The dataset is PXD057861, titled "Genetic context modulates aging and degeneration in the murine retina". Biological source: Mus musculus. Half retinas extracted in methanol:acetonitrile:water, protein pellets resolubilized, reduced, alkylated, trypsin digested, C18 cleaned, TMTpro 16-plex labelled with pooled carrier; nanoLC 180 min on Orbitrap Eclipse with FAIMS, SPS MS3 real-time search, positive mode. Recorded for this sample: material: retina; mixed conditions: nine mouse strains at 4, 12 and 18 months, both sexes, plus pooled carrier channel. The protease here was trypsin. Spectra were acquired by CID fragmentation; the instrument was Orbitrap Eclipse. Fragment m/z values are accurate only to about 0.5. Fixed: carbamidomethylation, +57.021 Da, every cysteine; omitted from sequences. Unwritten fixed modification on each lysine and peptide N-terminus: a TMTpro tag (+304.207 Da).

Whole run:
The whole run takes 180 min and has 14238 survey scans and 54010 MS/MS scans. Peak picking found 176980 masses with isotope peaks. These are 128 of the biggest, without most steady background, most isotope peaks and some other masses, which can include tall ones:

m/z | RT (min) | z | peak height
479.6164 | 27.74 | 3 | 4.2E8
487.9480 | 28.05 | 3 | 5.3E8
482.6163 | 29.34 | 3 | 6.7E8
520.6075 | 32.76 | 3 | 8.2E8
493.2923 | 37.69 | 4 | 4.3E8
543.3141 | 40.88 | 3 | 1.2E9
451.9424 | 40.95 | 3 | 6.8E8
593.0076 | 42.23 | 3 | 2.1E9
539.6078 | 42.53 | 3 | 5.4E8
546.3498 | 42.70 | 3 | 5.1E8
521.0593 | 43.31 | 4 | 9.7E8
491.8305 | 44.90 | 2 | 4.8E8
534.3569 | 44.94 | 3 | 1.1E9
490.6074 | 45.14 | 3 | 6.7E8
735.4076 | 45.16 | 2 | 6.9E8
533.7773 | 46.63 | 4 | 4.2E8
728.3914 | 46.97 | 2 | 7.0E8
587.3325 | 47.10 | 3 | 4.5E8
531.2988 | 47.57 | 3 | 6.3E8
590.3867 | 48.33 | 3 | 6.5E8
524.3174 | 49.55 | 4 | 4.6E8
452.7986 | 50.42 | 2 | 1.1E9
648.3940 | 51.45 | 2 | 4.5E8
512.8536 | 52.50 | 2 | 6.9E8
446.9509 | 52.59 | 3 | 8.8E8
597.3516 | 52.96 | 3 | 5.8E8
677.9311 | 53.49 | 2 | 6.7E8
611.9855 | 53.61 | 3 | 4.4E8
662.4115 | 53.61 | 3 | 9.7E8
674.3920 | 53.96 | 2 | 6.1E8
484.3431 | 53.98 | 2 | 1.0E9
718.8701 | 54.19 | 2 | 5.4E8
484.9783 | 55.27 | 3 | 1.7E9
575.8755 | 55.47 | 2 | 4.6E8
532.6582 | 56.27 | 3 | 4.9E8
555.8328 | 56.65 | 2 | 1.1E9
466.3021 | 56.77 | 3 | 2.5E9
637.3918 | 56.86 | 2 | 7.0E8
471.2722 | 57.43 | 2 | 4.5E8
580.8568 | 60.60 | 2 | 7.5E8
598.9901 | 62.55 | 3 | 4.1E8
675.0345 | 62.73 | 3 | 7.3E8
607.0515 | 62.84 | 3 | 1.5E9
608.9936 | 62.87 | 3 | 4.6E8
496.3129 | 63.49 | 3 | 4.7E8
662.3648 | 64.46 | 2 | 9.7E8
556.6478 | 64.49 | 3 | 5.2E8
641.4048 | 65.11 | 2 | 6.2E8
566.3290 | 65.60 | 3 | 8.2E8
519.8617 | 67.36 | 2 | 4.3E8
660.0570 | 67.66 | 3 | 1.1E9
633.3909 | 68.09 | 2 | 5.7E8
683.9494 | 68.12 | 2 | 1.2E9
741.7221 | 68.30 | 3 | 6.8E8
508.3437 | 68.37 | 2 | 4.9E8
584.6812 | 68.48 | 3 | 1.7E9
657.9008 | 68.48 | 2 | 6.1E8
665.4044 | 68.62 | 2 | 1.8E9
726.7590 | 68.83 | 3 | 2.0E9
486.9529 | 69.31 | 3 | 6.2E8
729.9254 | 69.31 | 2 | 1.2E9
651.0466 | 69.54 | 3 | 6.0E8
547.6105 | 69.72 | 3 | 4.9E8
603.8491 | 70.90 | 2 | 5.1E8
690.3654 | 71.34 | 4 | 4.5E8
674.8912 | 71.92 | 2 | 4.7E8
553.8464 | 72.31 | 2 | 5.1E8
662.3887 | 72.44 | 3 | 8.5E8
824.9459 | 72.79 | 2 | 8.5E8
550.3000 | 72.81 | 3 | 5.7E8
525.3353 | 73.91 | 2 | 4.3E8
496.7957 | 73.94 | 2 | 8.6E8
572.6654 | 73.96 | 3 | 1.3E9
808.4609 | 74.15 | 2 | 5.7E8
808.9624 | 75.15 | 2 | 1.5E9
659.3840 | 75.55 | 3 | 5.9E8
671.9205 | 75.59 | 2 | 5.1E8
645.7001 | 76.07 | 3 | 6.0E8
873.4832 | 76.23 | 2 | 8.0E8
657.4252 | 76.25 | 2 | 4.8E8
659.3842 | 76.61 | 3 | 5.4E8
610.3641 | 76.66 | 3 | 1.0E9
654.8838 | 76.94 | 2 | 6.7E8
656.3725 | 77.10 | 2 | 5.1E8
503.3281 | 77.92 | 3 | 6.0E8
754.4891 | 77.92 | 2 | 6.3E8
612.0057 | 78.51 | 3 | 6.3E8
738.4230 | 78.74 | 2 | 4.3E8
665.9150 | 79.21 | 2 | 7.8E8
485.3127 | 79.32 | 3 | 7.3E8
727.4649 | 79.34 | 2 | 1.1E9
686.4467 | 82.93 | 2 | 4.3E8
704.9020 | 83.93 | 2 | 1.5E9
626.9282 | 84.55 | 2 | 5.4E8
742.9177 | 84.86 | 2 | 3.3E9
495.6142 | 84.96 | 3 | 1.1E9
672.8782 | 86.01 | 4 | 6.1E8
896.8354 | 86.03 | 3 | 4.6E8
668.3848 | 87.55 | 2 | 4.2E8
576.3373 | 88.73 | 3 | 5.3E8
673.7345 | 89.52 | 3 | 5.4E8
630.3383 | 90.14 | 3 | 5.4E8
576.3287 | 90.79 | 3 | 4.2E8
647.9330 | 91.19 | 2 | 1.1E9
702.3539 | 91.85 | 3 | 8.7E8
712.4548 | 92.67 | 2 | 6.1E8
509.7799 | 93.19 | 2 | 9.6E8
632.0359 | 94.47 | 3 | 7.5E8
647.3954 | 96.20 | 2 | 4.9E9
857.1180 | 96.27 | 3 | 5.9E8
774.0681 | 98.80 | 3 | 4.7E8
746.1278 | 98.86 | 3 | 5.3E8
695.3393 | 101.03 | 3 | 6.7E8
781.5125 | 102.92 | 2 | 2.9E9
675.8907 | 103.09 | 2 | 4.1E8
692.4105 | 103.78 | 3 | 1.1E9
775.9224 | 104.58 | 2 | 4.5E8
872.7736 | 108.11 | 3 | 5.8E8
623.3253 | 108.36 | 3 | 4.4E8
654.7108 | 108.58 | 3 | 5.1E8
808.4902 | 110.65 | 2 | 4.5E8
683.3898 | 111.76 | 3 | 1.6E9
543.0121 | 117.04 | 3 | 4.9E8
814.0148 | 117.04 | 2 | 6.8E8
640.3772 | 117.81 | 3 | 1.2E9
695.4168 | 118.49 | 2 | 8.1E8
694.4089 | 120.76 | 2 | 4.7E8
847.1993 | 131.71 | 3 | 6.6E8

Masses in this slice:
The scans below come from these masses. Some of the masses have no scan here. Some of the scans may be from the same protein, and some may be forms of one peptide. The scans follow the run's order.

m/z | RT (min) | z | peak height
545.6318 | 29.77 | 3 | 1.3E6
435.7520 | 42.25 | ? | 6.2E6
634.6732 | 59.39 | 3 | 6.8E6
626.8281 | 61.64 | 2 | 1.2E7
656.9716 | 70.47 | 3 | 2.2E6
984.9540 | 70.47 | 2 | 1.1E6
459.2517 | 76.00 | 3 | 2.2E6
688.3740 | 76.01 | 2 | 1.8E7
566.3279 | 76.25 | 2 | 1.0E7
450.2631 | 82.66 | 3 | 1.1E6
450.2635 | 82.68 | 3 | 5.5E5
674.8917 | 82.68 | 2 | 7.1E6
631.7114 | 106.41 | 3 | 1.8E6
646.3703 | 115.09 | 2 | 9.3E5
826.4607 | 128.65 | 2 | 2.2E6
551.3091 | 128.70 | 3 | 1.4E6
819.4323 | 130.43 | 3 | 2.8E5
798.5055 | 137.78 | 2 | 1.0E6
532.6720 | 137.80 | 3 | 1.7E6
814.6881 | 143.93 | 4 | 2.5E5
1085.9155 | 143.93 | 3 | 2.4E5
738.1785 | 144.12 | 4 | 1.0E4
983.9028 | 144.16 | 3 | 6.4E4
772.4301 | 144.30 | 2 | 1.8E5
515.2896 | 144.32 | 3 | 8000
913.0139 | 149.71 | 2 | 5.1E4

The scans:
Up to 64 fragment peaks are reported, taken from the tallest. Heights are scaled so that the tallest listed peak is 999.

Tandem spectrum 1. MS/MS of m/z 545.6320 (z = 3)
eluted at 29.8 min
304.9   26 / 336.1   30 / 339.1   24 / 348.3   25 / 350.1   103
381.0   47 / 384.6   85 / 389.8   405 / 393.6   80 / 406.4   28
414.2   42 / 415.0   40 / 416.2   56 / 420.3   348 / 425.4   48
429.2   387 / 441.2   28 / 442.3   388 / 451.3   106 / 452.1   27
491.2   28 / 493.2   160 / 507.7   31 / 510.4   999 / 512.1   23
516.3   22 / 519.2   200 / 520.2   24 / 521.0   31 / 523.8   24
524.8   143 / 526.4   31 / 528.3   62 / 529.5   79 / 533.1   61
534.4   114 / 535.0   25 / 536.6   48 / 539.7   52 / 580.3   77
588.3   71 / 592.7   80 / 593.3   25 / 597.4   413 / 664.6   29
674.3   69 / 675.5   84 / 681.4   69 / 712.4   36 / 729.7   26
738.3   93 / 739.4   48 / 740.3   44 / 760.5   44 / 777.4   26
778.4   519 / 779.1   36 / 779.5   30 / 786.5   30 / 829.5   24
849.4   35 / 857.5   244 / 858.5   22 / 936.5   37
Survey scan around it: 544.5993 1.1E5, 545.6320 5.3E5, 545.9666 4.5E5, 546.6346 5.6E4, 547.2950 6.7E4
Explained peaks:
451.3: y1 +K
580.3: y2 +E
681.4: y3 +T
778.4: y4 +P
389.8: y4 2+
597.4: y8 2+
442.3: b1 +H
350.1: b3 2+ +PC
393.6: b4 2+ +S
857.5: b5 +A
429.2: b5 2+
528.3: b7 2+ +PT
592.7: b8 2+ +E
384.6: b4-H2O 2+
420.3: b5-H2O 2+
519.2: b7-H2O 2+
858.5: b5 isotope
Peptide: HPCSAPTEK (99%)

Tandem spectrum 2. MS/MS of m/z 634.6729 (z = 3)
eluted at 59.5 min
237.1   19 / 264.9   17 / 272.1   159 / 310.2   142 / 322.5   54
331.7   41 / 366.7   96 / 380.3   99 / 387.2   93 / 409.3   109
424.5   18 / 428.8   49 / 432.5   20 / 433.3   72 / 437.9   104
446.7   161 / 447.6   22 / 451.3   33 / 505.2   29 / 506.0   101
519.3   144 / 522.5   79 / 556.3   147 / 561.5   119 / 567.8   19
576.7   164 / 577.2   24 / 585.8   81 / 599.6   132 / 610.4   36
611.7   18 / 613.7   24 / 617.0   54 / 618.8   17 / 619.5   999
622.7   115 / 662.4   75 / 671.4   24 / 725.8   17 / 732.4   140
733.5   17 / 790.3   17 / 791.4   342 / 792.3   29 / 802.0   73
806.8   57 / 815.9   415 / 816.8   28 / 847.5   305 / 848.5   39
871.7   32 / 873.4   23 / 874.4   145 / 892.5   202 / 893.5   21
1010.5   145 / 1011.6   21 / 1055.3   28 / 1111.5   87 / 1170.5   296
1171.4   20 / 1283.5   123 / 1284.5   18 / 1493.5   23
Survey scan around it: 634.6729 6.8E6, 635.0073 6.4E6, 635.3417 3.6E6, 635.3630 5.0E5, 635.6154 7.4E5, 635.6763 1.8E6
Explained peaks:
272.1: y2 +PR
409.3: y3 +H
522.5: y4 +L
619.5: y5 +P
310.2: y5 2+
732.4: y6 +L
366.7: y6 2+
847.5: y7 +D
1010.5: y8 +Y
506.0: y8 2+
1111.5: y9 +T
556.3: y9 2+
671.4: y11 2+ +TE
433.3: b1 +Q
561.5: b2 +Q
662.4: b3 +T
791.4: b4 +E
892.5: b5 +T
446.7: b5 2+
1055.3: b6 +Y
1170.5: b7 +D
585.8: b7 2+
1283.5: b8 +L
815.9: b11 2+ +PLH
874.4: b5-H2O
519.3: b6-H2O 2+
576.7: b7-H2O 2+
806.8: b11-H2O 2+
733.5: y6 isotope
792.3: b4 isotope
848.5: y7 isotope
893.5: b5 isotope
1011.6: y8 isotope
1171.4: b7 isotope
1284.5: b8 isotope
Peptide: QQTETYDLPLHPR (99%)

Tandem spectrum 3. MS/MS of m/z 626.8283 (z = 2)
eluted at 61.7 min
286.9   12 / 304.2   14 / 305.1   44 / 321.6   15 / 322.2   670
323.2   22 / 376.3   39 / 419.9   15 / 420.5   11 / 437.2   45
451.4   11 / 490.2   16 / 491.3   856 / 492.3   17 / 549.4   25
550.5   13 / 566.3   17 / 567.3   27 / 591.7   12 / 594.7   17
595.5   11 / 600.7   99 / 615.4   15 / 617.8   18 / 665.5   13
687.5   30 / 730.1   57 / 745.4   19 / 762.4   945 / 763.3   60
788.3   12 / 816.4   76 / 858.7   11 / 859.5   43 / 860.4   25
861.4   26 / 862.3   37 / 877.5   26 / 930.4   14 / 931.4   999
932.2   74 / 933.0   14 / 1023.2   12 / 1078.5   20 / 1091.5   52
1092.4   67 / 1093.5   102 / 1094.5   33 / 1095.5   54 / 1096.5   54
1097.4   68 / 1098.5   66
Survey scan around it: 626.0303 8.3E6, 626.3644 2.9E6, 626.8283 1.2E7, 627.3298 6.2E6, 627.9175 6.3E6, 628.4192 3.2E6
Explained peaks:
322.2: y2 +FR
437.2: y3 +D
762.4: y6 +PVE
877.5: y7 +D
376.3: b1 +A
491.3: b2 +D
687.5: b4 +PV
816.4: b5 +E
931.4: b6 +D
1078.5: b7 +F
305.1: y2-NH3
859.5: y7-H2O
492.3: b2 isotope
763.3: y6 isotope
Peptide: ADPVEDFR (99%)

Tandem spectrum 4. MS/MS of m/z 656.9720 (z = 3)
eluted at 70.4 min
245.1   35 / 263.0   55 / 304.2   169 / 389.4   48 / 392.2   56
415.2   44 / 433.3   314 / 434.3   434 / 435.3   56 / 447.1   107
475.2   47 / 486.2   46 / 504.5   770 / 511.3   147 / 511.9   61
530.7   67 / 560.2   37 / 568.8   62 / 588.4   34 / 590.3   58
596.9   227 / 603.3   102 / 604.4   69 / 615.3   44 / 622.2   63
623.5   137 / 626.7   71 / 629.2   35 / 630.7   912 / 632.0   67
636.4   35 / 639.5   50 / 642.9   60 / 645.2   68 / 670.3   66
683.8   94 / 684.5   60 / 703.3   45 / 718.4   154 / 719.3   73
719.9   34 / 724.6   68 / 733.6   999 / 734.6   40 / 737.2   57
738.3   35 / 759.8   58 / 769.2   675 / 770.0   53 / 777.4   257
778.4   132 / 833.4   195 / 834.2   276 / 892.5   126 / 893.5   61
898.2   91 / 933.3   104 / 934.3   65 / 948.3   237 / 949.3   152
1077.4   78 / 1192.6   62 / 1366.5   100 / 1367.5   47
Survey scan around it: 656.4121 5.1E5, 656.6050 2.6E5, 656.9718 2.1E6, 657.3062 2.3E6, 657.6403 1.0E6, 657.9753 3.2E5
Explained peaks:
304.2: y2 +ER
433.3: y3 +E
504.5: y4 +A
603.3: y5 +V
718.4: y6 +D
948.3: y8 +DD
1077.4: y9 +E
1192.6: y10 +D
596.9: y10 2+
670.3: y11 2+ +F
719.9: y12 2+ +V
434.3: b1 +E
630.7: b3 +PV
777.4: b4 +F
892.5: b5 +D
447.1: b5 2+
511.3: b6 2+ +E
568.8: b7 2+ +D
1366.5: b9 +DD
683.8: b9 2+
733.6: b10 2+ +V
769.2: b11 2+ +A
898.2: b13 2+ +EE
415.2: y3-H2O
486.2: y4-H2O
833.4: y7 or b12 2+
435.3: b1 isotope
719.3: y6 isotope
778.4: b4 isotope
893.5: b5 isotope
949.3: y8 isotope
1367.5: b9 isotope
Peptide: EPVFDEDDDVAEER (99%)

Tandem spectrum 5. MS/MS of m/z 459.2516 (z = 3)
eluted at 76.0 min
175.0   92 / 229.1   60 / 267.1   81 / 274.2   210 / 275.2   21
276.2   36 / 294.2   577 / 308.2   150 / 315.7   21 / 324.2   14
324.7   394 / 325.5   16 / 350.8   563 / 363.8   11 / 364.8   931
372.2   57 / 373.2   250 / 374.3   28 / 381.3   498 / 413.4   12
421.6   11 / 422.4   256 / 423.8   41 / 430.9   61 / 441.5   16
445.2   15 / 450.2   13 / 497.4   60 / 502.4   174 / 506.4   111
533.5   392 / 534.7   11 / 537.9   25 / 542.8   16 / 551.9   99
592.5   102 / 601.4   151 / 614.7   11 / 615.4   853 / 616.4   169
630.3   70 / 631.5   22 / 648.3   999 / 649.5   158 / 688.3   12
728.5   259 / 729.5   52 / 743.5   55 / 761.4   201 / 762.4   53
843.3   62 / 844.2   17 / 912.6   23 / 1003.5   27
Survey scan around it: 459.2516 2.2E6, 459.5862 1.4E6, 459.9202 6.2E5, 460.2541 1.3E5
Explained peaks:
175.0: y1 +R
274.2: y2 +V
373.2: y3 +V
843.3: y7
422.4: y7 2+
533.5: b2 +EV
267.1: b2 2+
630.3: b3 +P
1003.5: b6 +EDE
551.9: b7 2+ +V
601.4: b8 2+ +V
364.8: y6-H2O 2+
592.5: b8-H2O 2+
502.4: b6 2+ or y4
374.3: y3 isotope
844.2: y7 isotope
Peptide: EVPEDEVVR (99%)

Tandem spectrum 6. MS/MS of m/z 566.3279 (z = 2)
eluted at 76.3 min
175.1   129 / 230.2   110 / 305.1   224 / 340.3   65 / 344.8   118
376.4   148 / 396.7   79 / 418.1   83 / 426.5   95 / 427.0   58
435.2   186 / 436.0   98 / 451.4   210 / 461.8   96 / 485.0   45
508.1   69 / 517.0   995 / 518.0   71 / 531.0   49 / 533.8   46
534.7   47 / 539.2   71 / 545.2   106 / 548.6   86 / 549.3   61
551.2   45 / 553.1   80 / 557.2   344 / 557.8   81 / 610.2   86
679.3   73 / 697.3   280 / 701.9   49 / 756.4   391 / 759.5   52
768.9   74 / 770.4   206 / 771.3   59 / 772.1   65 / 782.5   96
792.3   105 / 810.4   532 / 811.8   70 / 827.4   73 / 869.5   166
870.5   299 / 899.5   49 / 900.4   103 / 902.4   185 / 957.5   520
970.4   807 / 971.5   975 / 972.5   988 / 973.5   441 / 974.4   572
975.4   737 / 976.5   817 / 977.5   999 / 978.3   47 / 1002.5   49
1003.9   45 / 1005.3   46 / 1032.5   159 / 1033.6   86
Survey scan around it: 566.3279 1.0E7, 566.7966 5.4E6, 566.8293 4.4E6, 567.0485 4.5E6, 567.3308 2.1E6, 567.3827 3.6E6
Explained peaks:
175.1: y1 +R
435.2: y3 +LF
756.4: y6 +YAS
376.4: b1 +A
539.2: b2 +Y
610.2: b3 +A
697.3: b4 +S
810.4: b5 +L
957.5: b6 +F
305.1: y2-NH3
418.1: y3-NH3
782.5: a5
557.2: p-H2O 2+
Peptide: AYASLFR (95%)

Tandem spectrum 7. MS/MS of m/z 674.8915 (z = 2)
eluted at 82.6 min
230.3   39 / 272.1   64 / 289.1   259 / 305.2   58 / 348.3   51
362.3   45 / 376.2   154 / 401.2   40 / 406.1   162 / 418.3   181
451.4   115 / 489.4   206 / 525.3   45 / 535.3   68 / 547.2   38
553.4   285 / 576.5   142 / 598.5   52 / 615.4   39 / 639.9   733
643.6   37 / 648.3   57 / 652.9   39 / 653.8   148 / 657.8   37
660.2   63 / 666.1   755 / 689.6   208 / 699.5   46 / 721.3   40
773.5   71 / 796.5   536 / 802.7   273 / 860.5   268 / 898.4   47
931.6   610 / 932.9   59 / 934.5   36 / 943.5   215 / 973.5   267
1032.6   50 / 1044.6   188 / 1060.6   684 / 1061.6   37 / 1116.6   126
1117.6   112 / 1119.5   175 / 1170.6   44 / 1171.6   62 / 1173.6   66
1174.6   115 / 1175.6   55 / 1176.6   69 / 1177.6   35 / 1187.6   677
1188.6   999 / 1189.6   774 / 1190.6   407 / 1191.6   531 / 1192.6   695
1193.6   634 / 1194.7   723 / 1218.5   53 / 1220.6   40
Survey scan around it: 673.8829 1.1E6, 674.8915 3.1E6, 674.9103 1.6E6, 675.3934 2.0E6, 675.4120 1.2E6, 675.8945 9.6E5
Explained peaks:
289.1: y2 +NR
418.3: y3 +E
547.2: y4 +E
773.5: y6 +LL
860.5: y7 +S
973.5: y8 +L
376.2: b1 +A
489.4: b2 +L
576.5: b3 +S
689.6: b4 +L
802.7: b5 +L
931.6: b6 +E
1060.6: b7 +E
1174.6: b8 +N
401.2: y3-NH3
348.3: a1
1032.6: a7
666.1: p-H2O 2+
1061.6: b7 isotope
1175.6: b8 isotope
Peptide: ALSLLEENR (99%)

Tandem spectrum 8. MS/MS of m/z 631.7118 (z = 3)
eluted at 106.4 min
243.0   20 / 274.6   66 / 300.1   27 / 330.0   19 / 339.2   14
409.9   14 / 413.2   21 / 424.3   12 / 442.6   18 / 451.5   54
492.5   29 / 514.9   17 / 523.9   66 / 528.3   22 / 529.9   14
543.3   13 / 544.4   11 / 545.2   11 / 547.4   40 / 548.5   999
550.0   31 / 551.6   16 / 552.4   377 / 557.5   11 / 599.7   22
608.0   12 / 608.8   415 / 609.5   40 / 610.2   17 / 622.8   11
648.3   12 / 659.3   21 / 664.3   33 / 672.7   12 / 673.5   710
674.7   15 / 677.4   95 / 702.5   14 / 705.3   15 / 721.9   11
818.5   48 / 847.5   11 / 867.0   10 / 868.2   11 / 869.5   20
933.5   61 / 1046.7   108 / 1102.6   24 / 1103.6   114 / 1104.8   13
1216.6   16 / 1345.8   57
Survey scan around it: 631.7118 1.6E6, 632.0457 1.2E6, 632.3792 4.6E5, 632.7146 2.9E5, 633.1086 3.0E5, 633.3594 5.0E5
Explained peaks:
451.5: y1 +K
548.5: y2 +P
677.4: y3 +E
818.5: b5
933.5: b6 +D
1046.7: b7 +L
523.9: b7 2+
1103.6: b8 +G
552.4: b8 2+
608.8: b9 2+ +L
1345.8: b10 +E
673.5: b10 2+
659.3: y3-H2O
599.7: b9-H2O 2+
664.3: b10-H2O 2+
1104.8: b8 isotope
Peptide: TELGLDLGLEPK (99%)

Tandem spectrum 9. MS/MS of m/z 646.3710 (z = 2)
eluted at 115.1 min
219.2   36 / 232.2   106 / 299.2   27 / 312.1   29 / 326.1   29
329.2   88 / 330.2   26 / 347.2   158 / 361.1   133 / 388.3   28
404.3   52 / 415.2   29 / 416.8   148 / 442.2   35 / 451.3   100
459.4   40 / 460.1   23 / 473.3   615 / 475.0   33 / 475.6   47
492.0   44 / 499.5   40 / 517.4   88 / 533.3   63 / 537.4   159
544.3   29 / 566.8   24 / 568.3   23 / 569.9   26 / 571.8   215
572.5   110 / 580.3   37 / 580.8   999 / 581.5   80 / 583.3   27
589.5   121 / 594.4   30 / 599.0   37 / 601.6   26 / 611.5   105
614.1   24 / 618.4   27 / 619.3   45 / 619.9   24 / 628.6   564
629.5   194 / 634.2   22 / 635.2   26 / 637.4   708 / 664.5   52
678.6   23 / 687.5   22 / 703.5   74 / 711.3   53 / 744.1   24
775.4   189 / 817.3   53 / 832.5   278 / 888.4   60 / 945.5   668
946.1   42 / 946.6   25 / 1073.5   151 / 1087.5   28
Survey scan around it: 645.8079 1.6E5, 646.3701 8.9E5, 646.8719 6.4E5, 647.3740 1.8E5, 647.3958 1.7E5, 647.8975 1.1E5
Explained peaks:
219.2: y2 +SL
347.2: y3 +Q
517.4: y5 +GI
703.5: y6 +W
888.4: y8 +AN
404.3: b1 +V
589.5: b3 +AN
775.4: b4 +W
832.5: b5 +G
945.5: b6 +I
1073.5: b7 +Q
329.2: y3-H2O
442.2: y4-H2O
572.5: b3-NH3
637.4: p-H2O 2+
Peptide: VANWGIQSL (99%)

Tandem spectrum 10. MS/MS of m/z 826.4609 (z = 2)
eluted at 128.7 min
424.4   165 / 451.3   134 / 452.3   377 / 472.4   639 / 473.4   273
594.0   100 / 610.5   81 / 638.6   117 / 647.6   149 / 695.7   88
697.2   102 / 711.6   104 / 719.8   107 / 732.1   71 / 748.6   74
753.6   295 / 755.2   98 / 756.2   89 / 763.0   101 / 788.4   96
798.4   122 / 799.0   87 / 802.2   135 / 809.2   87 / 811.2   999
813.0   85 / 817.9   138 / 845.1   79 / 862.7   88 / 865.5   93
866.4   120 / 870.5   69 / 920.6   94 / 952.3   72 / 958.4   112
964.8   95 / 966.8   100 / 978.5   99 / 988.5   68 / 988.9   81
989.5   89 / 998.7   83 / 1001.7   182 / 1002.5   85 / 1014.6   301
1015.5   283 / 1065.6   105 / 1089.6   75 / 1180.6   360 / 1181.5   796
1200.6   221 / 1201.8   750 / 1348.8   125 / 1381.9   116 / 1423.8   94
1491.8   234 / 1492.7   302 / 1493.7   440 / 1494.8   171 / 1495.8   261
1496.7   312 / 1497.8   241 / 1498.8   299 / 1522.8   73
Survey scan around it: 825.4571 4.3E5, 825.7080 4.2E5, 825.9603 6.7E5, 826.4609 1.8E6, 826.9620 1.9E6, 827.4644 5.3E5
Explained peaks:
472.4: y4
1014.6: y10
1200.6: y11 +W
452.3: b1 +F
865.5: b5
978.5: b6 +L
1065.6: b7 +S
1180.6: b8 +D
473.4: y4 isotope
Peptide: FWGGILSDLSPR (99%)

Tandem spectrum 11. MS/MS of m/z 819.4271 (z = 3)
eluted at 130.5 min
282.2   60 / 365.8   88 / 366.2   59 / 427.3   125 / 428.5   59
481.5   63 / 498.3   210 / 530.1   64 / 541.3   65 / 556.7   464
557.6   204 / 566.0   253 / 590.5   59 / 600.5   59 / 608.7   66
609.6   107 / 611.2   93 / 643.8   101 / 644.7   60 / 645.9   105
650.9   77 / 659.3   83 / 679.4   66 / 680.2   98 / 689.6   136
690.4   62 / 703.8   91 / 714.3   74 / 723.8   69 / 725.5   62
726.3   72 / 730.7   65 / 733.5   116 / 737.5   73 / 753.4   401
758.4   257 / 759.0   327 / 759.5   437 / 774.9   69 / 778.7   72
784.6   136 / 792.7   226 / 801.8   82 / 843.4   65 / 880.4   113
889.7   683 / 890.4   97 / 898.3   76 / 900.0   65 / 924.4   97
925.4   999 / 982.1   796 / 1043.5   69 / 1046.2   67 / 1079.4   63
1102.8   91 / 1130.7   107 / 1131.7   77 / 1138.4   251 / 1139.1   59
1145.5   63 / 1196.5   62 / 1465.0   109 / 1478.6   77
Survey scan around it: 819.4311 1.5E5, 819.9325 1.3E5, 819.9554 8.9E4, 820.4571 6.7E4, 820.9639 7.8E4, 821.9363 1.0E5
Explained peaks:
608.7: y5
679.4: y6 +A
792.7: y7 +L
730.7: b5
1130.7: b9
566.0: b9 2+
645.9: b10 2+ +C
689.6: b11 2+ +S
1465.0: b12 +S
889.7: b15 2+ +SLL
925.4: b16 2+ +A
1138.4: b20 2+
590.5: y5-H2O
1102.8: b19 2+ or a9
1131.7: b9 isotope
Peptide: GPSIALDTACSSSLLALQNAY (90%)

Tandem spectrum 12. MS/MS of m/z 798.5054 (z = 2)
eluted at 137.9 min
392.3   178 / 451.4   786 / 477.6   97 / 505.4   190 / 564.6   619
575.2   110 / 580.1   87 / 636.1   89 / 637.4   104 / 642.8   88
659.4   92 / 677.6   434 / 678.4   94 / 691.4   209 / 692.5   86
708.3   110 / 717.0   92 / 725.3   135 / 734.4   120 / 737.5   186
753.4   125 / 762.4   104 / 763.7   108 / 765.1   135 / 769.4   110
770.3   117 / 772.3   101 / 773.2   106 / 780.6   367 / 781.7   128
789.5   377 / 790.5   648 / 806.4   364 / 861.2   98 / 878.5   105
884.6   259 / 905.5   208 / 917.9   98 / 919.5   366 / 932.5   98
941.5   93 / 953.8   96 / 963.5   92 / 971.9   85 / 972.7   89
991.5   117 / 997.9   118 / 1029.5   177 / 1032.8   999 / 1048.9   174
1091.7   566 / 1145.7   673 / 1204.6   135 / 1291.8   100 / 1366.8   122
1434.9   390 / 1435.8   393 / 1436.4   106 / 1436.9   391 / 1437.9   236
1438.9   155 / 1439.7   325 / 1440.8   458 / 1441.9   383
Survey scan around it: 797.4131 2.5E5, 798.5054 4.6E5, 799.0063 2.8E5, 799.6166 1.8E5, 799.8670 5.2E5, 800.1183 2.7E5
Explained peaks:
451.4: y1 +K
564.6: y2 +L
677.6: y3 +L
790.5: y4 +L
905.5: y5 +D
1091.7: y6 +W
1204.6: y7 +I
392.3: b1 +S
505.4: b2 +I
691.4: b3 +W
806.4: b4 +D
919.5: b5 +L
1032.8: b6 +L
1145.7: b7 +L
659.4: y3-H2O
789.5: p-H2O 2+
692.5: b3 isotope
Peptide: SIWDLLLK (95%); or SLWDILLK (5%)
Mass alone cannot separate the I and L versions.

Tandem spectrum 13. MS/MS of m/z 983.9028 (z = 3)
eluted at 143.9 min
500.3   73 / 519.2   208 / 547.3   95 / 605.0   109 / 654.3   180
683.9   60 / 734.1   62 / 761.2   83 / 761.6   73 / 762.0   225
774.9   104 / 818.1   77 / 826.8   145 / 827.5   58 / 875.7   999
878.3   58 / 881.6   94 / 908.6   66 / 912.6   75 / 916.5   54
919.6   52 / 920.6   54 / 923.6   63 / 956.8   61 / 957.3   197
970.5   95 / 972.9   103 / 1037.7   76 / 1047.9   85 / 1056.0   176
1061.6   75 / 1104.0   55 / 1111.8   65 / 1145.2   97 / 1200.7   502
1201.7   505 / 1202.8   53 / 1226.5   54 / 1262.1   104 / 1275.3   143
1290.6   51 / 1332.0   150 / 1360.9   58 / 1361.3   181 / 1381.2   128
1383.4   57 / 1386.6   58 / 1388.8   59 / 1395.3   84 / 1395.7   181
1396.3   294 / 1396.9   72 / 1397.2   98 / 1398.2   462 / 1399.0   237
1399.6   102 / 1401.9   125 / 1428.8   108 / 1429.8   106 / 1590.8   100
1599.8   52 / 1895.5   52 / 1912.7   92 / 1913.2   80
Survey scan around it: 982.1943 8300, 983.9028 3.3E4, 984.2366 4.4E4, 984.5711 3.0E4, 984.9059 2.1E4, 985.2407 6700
Explained peaks:
500.3: y4
1200.7: y10
1428.8: y12 +LD
908.6: y16 2+
1913.2: y17 +P
957.3: y17 2+
1037.7: b4
519.2: b4 2+
761.2: b9 2+
818.1: b10 2+ +L
875.7: b11 2+ +D
1111.8: b15 2+
1275.3: b18 2+ +VEV
1332.0: b19 2+ +L
1429.8: y12 isotope
Peptide: SNVKPNSGELDPLYVVEVLLR (99%)

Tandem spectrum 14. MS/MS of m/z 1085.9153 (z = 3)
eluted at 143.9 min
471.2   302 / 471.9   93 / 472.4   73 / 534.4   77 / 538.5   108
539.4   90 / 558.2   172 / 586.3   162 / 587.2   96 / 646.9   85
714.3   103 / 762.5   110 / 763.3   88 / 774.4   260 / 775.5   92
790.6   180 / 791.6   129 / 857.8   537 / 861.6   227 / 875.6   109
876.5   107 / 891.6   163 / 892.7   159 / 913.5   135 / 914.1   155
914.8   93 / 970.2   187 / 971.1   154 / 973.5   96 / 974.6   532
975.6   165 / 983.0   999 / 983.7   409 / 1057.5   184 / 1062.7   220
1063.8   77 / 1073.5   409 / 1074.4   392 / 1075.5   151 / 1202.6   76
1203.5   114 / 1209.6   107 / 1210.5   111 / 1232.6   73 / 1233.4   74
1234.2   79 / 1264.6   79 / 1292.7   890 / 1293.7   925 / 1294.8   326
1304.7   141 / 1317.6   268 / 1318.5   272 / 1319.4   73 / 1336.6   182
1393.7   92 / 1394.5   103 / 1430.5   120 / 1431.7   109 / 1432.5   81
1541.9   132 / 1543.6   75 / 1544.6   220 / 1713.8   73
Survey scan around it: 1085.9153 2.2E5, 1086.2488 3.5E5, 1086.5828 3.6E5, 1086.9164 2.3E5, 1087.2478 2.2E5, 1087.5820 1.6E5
Explained peaks:
471.2: y4
586.3: y5 +D
774.4: y7 +GM
1073.5: y10 +PTT
1202.6: y11 +E
1317.6: y12 +D
1430.5: y13 +L
1543.6: y14 +L
983.0: y18 2+
1062.7: y19 2+ +C
790.6: b5
861.6: b6 +A
974.6: b7 +L
538.5: b8 2+ +T
1292.7: b10 +GC
646.9: b10 2+
913.5: b15 2+
970.2: b16 2+ +L
1393.7: b24 2+
973.5: y18-H2O 2+
1232.6: b21-H2O 2+
775.5: y7 isotope
975.6: b7 isotope
1318.5: y12 isotope
1431.7: y13 isotope
Peptide: LSTAIALTGCPPLLLLDEPTTGMDPQAR (99%)

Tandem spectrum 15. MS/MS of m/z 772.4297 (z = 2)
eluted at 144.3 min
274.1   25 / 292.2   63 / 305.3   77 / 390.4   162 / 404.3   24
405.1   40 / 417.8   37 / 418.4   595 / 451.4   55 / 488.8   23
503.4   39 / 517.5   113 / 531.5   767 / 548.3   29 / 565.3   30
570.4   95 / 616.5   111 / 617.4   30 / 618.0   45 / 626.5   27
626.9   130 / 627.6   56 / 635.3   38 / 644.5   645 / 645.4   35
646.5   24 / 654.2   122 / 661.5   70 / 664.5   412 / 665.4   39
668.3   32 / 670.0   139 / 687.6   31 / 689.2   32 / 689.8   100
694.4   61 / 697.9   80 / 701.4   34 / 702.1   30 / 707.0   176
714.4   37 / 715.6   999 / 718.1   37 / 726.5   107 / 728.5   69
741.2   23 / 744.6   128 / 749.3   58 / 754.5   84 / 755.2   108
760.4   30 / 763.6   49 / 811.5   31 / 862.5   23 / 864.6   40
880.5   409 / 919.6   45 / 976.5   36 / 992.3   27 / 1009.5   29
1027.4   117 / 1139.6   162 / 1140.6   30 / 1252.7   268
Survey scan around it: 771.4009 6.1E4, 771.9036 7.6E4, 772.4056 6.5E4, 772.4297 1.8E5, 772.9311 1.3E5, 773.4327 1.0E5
Explained peaks:
292.2: y2 +CL
405.1: y3 +L
726.5: y6 +TGY
880.5: y8 +PG
1027.4: y9 +F
404.3: b1 +V
517.5: b2 +I
664.5: b3 +F
919.6: b6 +PGT
976.5: b7 +G
1139.6: b8 +Y
1252.7: b9 +L
274.1: y2-H2O
862.5: y8-H2O
1009.5: y9-H2O
763.6: p-H2O 2+
665.4: b3 isotope
Peptide: VIFPGTGYLCL (99%)

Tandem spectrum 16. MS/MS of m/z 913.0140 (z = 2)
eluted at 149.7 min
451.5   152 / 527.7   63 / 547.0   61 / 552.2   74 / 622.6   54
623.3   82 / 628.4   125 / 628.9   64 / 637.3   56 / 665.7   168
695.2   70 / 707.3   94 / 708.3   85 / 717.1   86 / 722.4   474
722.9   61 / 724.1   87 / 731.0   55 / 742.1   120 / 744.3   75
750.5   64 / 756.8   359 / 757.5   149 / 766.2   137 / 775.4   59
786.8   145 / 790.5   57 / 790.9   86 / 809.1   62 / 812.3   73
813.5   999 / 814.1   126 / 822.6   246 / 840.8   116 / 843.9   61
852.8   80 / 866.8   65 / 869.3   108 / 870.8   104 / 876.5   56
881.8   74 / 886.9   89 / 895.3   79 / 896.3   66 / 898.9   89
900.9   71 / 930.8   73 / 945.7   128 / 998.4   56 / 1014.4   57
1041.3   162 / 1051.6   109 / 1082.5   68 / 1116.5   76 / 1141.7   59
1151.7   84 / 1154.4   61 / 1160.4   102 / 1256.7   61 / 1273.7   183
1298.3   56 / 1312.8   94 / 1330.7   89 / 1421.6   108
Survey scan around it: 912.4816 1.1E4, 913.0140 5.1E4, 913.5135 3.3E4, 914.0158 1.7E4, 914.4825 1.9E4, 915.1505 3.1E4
Explained peaks:
552.2: y5
1421.6: y13
775.4: b4
1160.4: b8
1273.7: b9 +L
1330.7: b10 +G
757.5: b4-H2O
1256.7: b9-NH3
1312.8: b10-H2O
Peptide: VANWGIQSLGLSLY (80%); or other (20%)

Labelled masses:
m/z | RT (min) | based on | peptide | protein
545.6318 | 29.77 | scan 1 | HPCSAPTEK | Abca4
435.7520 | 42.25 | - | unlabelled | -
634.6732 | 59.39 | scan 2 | QQTETYDLPLHPR | Abca4
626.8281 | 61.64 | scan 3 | ADPVEDFR | Abca4
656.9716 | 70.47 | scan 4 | EPVFDEDDDVAEER | Abca4
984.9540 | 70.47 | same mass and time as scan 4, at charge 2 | EPVFDEDDDVAEER | Abca4
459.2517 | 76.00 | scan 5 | EVPEDEVVR | Mtdh
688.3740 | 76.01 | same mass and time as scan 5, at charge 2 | EVPEDEVVR | Mtdh
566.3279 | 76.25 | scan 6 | AYASLFR | Abca4
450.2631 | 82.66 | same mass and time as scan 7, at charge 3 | ALSLLEENR | Abca4
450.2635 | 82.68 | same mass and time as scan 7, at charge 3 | ALSLLEENR | Abca4
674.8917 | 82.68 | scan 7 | ALSLLEENR | Abca4
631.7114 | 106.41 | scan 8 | TELGLDLGLEPK | Mtdh
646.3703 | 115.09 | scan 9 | VANWGIQSL | Abca4
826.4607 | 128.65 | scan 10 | FWGGILSDLSPR | Abca4
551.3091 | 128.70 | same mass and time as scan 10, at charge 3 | FWGGILSDLSPR | Abca4
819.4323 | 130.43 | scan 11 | GPSIALDTACSSSLLALQNAY | Fasn
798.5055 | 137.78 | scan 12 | SIWDLLLK | Abca4 (or a close relative)
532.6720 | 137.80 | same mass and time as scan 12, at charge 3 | SIWDLLLK | Abca4 (or a close relative)
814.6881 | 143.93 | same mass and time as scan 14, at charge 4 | LSTAIALTGCPPLLLLDEPTTGMDPQAR | Abca4
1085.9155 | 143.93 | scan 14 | LSTAIALTGCPPLLLLDEPTTGMDPQAR | Abca4
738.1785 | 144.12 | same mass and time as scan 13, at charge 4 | SNVKPNSGELDPLYVVEVLLR | Mtrex
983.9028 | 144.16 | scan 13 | SNVKPNSGELDPLYVVEVLLR | Mtrex
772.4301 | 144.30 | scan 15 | VIFPGTGYLCL | Fasn
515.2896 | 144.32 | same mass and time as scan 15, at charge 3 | VIFPGTGYLCL | Fasn
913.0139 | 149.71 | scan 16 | VANWGIQSLGLSLY (uncertain) | Abca4, if the peptide is right

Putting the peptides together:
- Scans 1, 2, 3, 4, 6, 7, 9, 10, 12 and 14: 10 peptides of Retinal-specific phospholipid-transporting ATPase ABCA4 (Abca4, O35600). These scans cover residues 272-283, 538-546, 595-602, 1099-1106, 1242-1248, 1301-1309, 1911-1924, 2049-2057, 2078-2105 and 2250-2262 of its 2310 residues. 1 of the peptides could also come from a close relative. Scan 16 may belong here too.
- Scans 5 and 8: 2 peptides of Protein LYRIC (Mtdh, Q80WJ7). These scans cover residues 34-45 and 133-141 of its 579 residues.
- Scans 11 and 15: 2 peptides of Fatty acid synthase (Fasn, P19096). These scans cover residues 152-172 and 884-894 of its 2504 residues.